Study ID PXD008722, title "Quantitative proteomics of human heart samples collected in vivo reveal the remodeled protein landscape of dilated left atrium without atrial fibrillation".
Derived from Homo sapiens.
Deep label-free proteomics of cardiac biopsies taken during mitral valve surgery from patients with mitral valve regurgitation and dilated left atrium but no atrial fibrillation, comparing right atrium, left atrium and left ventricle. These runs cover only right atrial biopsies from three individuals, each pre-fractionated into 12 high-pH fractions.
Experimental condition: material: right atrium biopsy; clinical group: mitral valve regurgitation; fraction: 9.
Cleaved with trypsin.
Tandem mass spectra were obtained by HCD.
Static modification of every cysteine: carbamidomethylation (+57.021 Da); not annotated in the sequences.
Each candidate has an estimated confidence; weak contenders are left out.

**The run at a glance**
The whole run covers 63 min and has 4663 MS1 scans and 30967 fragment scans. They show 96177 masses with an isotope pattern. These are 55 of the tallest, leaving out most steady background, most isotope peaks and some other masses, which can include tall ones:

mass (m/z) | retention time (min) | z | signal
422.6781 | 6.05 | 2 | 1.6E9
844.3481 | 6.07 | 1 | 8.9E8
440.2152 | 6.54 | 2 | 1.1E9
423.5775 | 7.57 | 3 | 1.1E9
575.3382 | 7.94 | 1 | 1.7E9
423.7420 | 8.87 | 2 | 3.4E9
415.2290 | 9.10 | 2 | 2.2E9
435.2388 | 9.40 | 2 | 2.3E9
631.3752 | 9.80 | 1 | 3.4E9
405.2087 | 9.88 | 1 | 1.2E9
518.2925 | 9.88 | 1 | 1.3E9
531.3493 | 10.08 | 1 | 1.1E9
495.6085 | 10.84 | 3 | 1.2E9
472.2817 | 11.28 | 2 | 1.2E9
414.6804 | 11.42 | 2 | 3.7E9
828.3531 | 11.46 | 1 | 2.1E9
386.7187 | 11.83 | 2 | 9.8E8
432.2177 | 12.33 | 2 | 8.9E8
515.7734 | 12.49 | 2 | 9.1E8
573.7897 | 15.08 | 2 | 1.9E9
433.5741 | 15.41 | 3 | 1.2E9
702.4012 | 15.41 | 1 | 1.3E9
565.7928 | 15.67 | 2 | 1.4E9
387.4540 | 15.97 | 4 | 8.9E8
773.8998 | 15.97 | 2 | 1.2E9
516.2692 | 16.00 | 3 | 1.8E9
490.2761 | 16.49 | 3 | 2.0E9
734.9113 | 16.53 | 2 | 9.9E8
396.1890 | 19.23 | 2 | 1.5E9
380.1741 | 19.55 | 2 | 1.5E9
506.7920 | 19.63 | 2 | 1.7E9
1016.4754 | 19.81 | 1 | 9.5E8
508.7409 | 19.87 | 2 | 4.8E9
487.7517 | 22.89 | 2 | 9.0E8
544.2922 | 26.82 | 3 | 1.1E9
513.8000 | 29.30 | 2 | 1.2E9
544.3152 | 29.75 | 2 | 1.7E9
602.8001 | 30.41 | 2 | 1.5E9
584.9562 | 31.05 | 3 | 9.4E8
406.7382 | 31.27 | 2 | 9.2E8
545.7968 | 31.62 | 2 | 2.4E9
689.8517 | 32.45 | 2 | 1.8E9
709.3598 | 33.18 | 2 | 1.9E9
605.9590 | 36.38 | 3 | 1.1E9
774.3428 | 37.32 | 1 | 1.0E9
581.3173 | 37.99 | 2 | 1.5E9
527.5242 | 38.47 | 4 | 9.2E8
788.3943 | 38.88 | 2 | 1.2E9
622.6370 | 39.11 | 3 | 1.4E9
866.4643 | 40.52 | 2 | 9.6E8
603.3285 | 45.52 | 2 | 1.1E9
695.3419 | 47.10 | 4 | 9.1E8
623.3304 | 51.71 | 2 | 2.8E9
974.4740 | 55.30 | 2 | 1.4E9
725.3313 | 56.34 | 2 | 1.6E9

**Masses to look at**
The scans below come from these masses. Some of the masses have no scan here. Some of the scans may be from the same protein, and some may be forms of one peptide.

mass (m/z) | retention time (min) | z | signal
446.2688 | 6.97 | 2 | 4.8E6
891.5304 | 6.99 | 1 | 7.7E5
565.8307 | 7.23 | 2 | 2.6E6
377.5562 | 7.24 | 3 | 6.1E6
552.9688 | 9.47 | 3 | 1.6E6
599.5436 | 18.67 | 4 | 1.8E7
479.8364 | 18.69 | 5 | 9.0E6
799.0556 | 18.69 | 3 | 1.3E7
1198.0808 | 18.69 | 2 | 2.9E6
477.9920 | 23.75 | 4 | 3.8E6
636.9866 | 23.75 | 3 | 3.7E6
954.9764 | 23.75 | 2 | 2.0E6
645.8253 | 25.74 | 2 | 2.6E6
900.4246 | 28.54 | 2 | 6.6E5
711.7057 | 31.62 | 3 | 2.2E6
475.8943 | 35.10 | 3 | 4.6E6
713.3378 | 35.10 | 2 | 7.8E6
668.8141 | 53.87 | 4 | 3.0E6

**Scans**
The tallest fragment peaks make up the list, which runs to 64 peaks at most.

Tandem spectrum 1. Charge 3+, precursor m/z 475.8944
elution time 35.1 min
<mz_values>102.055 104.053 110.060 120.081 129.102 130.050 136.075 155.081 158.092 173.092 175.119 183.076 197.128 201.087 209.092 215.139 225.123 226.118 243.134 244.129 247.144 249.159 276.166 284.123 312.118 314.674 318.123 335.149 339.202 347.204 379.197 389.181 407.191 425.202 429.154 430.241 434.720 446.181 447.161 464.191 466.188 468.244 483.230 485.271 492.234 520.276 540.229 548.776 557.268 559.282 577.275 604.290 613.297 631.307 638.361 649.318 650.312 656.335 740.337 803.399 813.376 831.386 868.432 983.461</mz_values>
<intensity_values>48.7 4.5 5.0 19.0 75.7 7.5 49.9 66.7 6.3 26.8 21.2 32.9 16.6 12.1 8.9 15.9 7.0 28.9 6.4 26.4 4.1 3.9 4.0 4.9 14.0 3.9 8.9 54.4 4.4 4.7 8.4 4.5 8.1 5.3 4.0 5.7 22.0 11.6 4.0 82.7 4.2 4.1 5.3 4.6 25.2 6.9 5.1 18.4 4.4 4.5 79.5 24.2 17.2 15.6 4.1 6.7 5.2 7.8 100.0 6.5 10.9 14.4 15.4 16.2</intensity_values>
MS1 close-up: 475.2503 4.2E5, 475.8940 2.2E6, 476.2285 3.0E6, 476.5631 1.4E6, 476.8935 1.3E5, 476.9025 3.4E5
Proposed peptides: {"EAELDKYLECR": "high"}
Explained peaks: 102.055: a1, 136.075: imm. Y, 158.092: y1-17, 173.092: a2, 175.119: y1, 183.076: b2-18, 201.087: b2, 215.139: int. EL-28, 225.123: int. EL-18, 243.134: int. EL, 244.129: int. DK, 312.118: b3-18, 318.123: y2-17, 335.149: y2, 407.191: int. DKY, 425.202: b7^2, 434.720: y6^2, 446.181: y3-18, 447.161: y3-17, 464.191: y3, 483.230: y7-18^2, 492.234: y7^2, 520.276: int. LDKY, 540.229: b5-18, 548.776: y8^2, 577.275: y4, 604.290: y9-18^2, 613.297: y9^2, 740.337: y5, 831.386: b7-18, 868.432: y6, 983.461: y7

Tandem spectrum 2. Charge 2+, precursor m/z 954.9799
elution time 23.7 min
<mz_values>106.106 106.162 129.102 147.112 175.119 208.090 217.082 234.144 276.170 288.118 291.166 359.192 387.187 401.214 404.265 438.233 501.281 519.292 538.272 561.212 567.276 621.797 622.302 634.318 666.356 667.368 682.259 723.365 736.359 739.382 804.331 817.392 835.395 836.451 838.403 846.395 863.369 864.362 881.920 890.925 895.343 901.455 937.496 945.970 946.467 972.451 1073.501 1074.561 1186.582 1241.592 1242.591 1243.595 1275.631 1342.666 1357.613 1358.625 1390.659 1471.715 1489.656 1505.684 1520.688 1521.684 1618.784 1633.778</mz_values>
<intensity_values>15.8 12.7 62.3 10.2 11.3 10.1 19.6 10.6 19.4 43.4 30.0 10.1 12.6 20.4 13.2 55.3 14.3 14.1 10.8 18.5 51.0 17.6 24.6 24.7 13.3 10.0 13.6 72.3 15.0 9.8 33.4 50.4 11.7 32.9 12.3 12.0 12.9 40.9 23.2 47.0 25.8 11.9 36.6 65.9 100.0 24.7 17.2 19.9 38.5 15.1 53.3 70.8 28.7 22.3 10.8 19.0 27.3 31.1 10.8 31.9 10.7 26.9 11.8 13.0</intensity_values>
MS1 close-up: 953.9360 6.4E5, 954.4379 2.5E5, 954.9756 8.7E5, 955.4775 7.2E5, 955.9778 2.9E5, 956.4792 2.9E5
Proposed peptides: {"KFKDDSNHTIGVEFGSK": "high"}
Explained peaks: 129.102: y1-18, 147.112: y1, 234.144: y2, 276.170: b2, 291.166: y3, 404.265: b3, 438.233: y4, 501.281: b4-18, 519.292: b4, 567.276: y5, 622.302: b11^2, 634.318: b5, 723.365: y7, 736.359: b13^2, 817.392: y15^2, 835.395: b7, 836.451: y8, 838.403: b15^2, 881.920: b16^2, 890.925: y16^2, 937.496: y9, 945.970: parent-18^2, 946.467: parent-17^2, 972.451: b8, 1073.501: b9, 1074.561: y10, 1186.582: b10, 1243.595: b11, 1275.631: y12, 1342.666: b12, 1390.659: y13, 1471.715: b13, 1505.684: y14, 1618.784: b14, 1633.778: y15
Another precursor seems to contribute: TDAVYDPAEYDKHPER, charge 2, m/z 953.43; its peaks: 175.119: y1, 217.082: b2, 288.118: b3, 387.187: b4, 401.214: y3, 538.272: y4, 1241.592: y10

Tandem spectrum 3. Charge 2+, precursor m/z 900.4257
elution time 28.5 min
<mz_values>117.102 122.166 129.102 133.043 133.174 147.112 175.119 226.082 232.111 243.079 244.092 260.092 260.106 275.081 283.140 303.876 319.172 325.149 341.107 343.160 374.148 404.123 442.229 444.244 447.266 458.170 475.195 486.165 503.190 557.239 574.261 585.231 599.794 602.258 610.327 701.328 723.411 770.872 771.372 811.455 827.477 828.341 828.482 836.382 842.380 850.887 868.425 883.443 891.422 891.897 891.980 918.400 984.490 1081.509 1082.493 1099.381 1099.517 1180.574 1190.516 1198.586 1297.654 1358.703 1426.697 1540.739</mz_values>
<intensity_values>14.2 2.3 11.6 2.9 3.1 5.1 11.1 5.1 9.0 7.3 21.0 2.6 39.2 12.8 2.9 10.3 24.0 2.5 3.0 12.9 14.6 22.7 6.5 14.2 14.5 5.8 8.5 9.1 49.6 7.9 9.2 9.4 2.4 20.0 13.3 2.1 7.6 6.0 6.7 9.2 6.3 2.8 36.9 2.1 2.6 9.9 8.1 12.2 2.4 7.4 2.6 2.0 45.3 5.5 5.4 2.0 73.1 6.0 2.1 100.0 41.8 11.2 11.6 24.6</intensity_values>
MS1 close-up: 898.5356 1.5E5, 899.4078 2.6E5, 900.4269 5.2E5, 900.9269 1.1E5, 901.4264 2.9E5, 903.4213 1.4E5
Proposed peptides: {"VCNEVVDTCLYKGSR": "high"}
Explained peaks: 133.043: imm. C(cam), 175.119: y1, 226.082: int. NE-18, 232.111: a2, 244.092: int. NE, 260.106: b2, 275.081: int. CN, 319.172: y3, 325.149: int. NEV-18, 343.160: int. NEV, 374.148: b3, 404.123: int. CNE, 442.229: y7^2, 447.266: y4, 475.195: a4, 486.165: b4-17, 503.190: b4, 574.261: a5, 585.231: b5-17, 599.794: y10^2, 602.258: b5, 610.327: y5, 701.328: b6, 723.411: y6, 770.872: y13^2, 771.372: y13^2 13C, 842.380: y14-17^2, 850.887: y14^2, 883.443: y7, 891.422: parent-18^2, 984.490: y8, 1081.509: y9-18, 1082.493: y9-17, 1099.517: y9, 1180.574: y10-18, 1190.516: b10, 1198.586: y10, 1297.654: y11, 1426.697: y12, 1540.739: y13

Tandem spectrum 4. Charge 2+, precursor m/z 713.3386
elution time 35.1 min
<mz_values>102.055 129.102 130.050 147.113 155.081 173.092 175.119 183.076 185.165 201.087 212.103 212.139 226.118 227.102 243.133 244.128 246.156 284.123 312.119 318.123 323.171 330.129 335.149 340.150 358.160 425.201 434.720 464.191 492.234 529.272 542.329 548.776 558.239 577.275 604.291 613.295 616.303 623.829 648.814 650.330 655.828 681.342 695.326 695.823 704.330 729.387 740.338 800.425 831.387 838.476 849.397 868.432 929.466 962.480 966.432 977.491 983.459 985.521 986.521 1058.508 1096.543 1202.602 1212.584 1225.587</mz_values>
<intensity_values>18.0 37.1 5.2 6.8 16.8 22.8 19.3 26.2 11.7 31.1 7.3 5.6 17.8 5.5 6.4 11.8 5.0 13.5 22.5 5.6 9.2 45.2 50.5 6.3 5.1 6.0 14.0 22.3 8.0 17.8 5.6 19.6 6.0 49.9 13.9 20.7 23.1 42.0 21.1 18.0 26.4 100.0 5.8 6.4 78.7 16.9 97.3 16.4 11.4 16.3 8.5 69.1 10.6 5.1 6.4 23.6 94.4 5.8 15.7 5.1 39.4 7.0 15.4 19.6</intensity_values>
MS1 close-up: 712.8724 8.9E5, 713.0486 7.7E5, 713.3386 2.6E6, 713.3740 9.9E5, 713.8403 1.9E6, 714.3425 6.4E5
The same neutral mass as scan 1, at another charge and at about the same time. Shared peaks include that scan's y4, y5, y6, y6^2, y7, y7^2, y8^2 and y9^2.
Proposed peptides: {"EAELDKYLECR": "high"}
Explained peaks: 102.055: a1, 173.092: a2, 175.119: y1, 183.076: b2-18, 201.087: b2, 243.133: int. EL, 244.128: int. DK, 312.119: b3-18, 318.123: y2-17, 330.129: b3, 335.149: y2, 340.150: int. ELD-18, 358.160: int. ELD, 425.201: b7^2, 434.720: y6^2, 464.191: y3, 492.234: y7^2, 548.776: y8^2, 558.239: b5, 577.275: y4, 604.291: y9-18^2, 613.295: y9^2, 648.814: y10^2, 704.330: parent-18^2, 740.338: y5, 831.387: b7-18, 849.397: b7, 868.432: y6, 962.480: b8, 966.432: y7-17, 983.459: y7, 1096.543: y8, 1225.587: y9

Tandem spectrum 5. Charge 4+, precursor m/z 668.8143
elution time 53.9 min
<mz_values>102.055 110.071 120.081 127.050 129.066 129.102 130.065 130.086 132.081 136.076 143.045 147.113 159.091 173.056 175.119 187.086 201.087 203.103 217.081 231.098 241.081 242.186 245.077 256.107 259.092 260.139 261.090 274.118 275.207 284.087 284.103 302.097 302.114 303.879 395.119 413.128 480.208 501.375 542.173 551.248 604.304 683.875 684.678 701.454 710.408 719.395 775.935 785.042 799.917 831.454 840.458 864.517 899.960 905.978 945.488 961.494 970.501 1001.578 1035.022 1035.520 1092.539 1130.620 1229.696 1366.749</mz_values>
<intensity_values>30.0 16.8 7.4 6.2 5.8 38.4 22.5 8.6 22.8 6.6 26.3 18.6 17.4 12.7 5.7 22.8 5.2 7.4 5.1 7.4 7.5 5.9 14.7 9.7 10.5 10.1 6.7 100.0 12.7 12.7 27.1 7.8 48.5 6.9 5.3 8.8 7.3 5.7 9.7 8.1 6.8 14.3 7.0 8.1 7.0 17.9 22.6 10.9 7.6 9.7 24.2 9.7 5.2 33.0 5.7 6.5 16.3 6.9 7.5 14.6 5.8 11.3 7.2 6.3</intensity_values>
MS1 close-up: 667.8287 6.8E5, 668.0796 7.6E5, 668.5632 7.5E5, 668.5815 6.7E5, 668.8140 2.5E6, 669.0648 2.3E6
Proposed peptides: {"DWEGDEEMELAHVEHYAELLKK as its M+1 isotope": "high"}
Explained peaks: 102.055: imm. E, 110.071: imm. H, 129.102: y1-18, 130.086: y1-17, 136.076: imm. Y, 147.113: y1, 159.091: imm. W, 173.056: int. GD, 201.087: int. AE, 217.081: int. DE-28, 231.098: int. EE-28, 241.081: int. EE-18, 242.186: int. LK, 245.077: int. DE, 259.092: int. EE, 261.090: int. EM, 274.118: a2, 275.207: y2, 284.087: int. EGD-18, 284.103: b2-18, 302.097: int. EGD, 302.114: b2, 501.375: y4, 683.875: y11^2, 701.454: y6, 719.395: y12^2, 775.935: y13^2, 831.454: y14-18^2, 840.458: y14^2, 864.517: y7, 905.978: y15^2, 961.494: y16-18^2, 970.501: y16^2, 1001.578: y8, 1035.022: y17^2, 1035.520: y17^2 13C, 1092.539: y18^2, 1130.620: y9, 1229.696: y10, 1366.749: y11

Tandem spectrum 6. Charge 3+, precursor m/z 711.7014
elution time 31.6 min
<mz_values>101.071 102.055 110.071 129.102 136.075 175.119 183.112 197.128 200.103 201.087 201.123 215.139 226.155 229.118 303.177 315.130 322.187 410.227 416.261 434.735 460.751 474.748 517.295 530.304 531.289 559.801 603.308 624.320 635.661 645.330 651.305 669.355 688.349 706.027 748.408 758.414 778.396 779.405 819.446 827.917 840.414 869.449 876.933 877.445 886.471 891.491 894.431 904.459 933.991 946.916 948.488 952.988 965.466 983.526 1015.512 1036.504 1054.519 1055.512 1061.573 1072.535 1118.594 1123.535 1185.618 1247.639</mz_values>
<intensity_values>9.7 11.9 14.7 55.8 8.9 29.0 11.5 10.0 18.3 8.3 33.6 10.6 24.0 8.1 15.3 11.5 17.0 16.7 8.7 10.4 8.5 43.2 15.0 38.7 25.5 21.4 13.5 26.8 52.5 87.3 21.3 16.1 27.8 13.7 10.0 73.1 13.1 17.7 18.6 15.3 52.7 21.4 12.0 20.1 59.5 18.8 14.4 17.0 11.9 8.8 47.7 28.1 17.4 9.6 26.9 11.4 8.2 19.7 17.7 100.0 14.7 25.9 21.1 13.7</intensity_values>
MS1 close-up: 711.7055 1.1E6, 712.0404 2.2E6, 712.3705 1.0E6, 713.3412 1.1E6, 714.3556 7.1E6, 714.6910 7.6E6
Proposed peptides: {"EVPKGGVTEISAADKAEEFR": "high"}
Explained peaks: 102.055: a1, 175.119: y1, 201.123: a2, 229.118: b2, 322.187: y2, 603.308: y17^3, 635.661: y18^3, 651.305: y5, 706.027: parent-17^3, 779.405: y6, 840.414: y16^2, 894.431: y7, 904.459: y17^2, 952.988: y18^2, 965.466: y8, 1036.504: y9, 1123.535: y10

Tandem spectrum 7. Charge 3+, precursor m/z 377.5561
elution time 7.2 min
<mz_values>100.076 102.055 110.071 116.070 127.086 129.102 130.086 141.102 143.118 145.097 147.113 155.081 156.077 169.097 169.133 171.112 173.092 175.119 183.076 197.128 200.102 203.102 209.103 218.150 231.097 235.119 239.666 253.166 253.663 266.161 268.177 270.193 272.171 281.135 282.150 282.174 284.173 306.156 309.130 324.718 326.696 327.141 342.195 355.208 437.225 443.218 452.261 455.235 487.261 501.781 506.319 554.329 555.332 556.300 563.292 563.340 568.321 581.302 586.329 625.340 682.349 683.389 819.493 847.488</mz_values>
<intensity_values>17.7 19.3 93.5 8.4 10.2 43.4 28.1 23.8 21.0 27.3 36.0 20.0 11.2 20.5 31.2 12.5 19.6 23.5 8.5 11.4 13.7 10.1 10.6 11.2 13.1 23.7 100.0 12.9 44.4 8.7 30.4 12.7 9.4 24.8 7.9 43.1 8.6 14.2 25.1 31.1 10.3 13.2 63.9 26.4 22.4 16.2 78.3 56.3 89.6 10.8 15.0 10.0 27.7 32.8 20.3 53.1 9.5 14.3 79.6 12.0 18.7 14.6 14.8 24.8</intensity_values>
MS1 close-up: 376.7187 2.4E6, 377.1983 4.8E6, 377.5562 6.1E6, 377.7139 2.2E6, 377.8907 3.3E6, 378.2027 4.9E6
Proposed peptides: {"IRVHGIGGGHK": "high"}
Explained peaks: 110.071: imm. H, 127.086: b2-17^2, 129.102: y1-18, 130.086: y1-17, 147.113: y1, 253.166: b2-17, 253.663: b4^2, 266.161: y2-18, 270.193: b2, 282.174: b5^2, 284.173: y2, 309.130: int. GGGH, 455.235: y5, 506.319: b4, 563.340: b5, 568.321: y6, 625.340: y7, 819.493: a9, 847.488: b9

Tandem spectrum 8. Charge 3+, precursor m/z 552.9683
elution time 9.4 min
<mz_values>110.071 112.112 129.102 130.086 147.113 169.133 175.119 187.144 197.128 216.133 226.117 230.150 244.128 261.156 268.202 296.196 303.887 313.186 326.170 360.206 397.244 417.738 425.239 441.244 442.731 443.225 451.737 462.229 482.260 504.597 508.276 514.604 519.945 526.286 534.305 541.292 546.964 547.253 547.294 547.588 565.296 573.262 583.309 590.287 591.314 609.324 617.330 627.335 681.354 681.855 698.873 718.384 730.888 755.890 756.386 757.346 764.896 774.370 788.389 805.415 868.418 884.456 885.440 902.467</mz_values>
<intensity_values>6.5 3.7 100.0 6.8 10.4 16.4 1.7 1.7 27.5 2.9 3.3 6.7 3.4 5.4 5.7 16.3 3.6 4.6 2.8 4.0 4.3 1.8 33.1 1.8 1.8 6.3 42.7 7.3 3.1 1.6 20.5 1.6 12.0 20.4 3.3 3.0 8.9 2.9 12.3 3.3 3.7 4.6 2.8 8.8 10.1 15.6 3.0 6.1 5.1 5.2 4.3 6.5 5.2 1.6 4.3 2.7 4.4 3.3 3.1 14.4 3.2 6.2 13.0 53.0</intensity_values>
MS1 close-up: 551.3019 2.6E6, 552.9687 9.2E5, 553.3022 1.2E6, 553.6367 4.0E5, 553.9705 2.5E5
Proposed peptides: unidentified

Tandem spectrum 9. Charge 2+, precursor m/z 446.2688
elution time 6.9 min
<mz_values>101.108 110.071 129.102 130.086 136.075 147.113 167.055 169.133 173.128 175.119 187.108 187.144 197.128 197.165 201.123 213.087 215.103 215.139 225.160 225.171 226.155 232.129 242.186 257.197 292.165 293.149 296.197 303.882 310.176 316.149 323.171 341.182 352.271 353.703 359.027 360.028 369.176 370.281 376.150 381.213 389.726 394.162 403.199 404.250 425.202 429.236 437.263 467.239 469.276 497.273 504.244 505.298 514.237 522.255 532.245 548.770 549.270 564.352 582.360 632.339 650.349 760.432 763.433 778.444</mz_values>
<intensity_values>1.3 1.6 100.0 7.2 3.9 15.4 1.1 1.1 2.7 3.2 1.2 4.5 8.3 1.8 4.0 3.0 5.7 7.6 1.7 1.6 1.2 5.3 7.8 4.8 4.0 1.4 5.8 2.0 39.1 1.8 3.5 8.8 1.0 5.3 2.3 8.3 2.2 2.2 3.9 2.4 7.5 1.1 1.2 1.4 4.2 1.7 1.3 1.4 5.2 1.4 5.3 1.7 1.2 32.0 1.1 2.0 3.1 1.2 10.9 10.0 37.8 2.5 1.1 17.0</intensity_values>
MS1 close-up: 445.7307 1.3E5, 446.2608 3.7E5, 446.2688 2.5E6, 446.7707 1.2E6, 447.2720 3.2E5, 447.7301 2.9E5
Proposed peptides: {"IKKPDYK": "high"}
Explained peaks: 101.108: imm. K, 129.102: y1-18, 130.086: y1-17, 136.075: imm. Y, 147.113: y1, 213.087: int. PD, 225.160: b2-17, 226.155: int. KP, 242.186: b2, 257.197: int. KK, 292.165: y2-18, 293.149: y2-17, 310.176: y2, 341.182: int. KPD, 352.271: b3-18, 370.281: b3, 376.150: int. PDY, 381.213: y6-17^2, 389.726: y6^2, 425.202: y3, 437.263: parent-18^2, 469.276: int. KKPD, 504.244: y4-18, 522.255: y4, 564.352: b5-18, 582.360: b5, 632.339: y5-18, 650.349: y5, 760.432: y6-18, 778.444: y6

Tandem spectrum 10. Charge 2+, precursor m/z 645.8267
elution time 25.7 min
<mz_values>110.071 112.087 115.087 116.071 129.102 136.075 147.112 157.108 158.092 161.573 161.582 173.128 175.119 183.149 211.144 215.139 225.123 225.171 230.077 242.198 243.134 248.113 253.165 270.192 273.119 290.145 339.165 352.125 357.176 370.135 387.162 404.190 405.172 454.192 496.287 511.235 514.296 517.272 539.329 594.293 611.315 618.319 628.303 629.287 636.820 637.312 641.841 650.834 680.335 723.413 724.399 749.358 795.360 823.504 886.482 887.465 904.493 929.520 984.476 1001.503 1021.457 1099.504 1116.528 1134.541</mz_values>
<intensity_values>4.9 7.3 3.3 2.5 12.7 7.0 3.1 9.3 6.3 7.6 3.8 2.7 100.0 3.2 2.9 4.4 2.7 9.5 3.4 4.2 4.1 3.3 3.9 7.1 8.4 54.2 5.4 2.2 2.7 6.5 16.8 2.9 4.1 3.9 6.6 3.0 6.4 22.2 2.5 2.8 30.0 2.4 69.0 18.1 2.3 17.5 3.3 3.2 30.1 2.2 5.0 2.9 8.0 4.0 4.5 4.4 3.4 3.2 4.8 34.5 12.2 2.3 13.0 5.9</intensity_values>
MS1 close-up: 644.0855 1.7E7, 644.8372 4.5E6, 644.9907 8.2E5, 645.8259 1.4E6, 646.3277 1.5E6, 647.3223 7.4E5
Proposed peptides: {"RLPEN(deam)LYNDR": "high"}
Explained peaks: 112.087: imm. R-17, 136.075: imm. Y, 157.108: y1-18, 158.092: y1-17, 175.119: y1, 183.149: int. LP-28, 211.144: int. LP, 230.077: int. ND, 242.198: a2, 253.165: b2-17, 270.192: b2, 273.119: y2-17, 290.145: y2, 387.162: y3-17, 404.190: y3, 454.192: y7-17^2, 496.287: b4, 511.235: y8^2, 594.293: b5-17, 611.315: b5, 636.820: parent-18^2, 637.312: parent-17^2, 680.335: y5, 724.399: b6, 795.360: y6, 887.465: b7, 984.476: b8-17, 1001.503: b8, 1021.457: y8, 1099.504: b9-17, 1116.528: b9, 1134.541: y9

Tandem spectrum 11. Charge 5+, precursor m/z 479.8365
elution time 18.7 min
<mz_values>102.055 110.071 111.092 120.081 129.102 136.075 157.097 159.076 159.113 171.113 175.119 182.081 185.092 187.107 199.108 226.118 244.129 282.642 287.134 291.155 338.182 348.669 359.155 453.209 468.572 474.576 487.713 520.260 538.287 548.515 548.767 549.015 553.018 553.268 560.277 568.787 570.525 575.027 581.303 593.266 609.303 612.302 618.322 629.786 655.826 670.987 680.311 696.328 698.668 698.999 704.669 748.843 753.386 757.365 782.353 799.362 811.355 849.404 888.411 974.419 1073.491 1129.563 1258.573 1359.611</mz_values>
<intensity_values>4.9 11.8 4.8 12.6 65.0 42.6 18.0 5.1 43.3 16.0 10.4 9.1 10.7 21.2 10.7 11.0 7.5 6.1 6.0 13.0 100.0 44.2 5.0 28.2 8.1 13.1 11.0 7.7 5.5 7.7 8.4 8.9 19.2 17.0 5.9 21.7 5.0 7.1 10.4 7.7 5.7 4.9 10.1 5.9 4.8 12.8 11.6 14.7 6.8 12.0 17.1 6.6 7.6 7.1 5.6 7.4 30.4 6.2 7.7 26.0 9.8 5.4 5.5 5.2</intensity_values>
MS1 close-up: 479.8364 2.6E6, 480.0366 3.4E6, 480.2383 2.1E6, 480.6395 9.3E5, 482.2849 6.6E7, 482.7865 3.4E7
Proposed peptides: {"VSPTGEKVTHTGQVYDDKDYR": "high"}
Explained peaks: 102.055: imm. E, 110.071: imm. H, 136.075: imm. Y, 157.097: int. SP-28, 159.076: int. TG, 159.113: a2, 171.113: int. PT-28, 175.119: y1, 185.092: int. SP, 187.107: b2, 199.108: int. PT, 244.129: int. DK, 282.642: y4-17^2, 287.134: int. TGQ, 291.155: y4^2, 338.182: y2, 348.669: y5^2, 359.155: int. DDK, 453.209: y3, 487.713: y7^2, 581.303: y4, 629.786: y10^2, 670.987: y17^3, 680.311: y11^2, 696.328: y5, 704.669: y18^3, 748.843: y12^2, 799.362: y13^2, 811.355: y6, 974.419: y7, 1073.491: y8, 1258.573: y10, 1359.611: y11

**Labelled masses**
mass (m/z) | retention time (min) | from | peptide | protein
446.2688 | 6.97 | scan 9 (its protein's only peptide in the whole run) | IKKPDYK | MRPL23 (rests on one peptide)
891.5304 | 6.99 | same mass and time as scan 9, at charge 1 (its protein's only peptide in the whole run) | IKKPDYK | MRPL23 (rests on one peptide)
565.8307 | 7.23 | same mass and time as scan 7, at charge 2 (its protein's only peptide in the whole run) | IRVHGIGGGHK | MRPL2 (rests on one peptide)
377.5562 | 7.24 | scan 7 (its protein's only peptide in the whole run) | IRVHGIGGGHK | MRPL2 (rests on one peptide)
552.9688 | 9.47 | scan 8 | unlabelled | -
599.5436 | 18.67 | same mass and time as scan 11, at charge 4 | VSPTGEKVTHTGQVYDDKDYR | NDUFS6
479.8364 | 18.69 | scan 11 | VSPTGEKVTHTGQVYDDKDYR | NDUFS6
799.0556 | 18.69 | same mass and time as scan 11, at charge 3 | VSPTGEKVTHTGQVYDDKDYR | NDUFS6
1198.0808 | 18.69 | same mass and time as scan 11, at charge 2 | VSPTGEKVTHTGQVYDDKDYR | NDUFS6
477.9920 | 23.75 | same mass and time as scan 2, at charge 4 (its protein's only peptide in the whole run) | KFKDDSNHTIGVEFGSK | RAB4A (rests on one peptide)
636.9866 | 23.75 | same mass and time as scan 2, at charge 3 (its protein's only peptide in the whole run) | KFKDDSNHTIGVEFGSK | RAB4A (rests on one peptide)
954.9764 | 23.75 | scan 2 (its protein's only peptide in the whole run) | KFKDDSNHTIGVEFGSK | RAB4A (rests on one peptide)
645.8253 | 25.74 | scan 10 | RLPEN(deam)LYNDR | UQCRB
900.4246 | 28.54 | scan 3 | VCNEVVDTCLYKGSR | PPM1A
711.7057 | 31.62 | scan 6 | EVPKGGVTEISAADKAEEFR | XPNPEP1 (or a close relative)
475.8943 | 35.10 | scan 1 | EAELDKYLECR | PPM1A
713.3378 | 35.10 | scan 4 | EAELDKYLECR | PPM1A
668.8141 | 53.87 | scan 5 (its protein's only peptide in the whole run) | DWEGDEEMELAHVEHYAELLKK as its M+1 isotope | PTGES3L (or a close relative) (rests on one peptide)

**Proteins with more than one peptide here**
- Scans 1, 3 and 4: 2 peptides of Protein phosphatase 1A (PPM1A, P35813). These scans cover residues 267-281 and 305-315 of its 382 residues.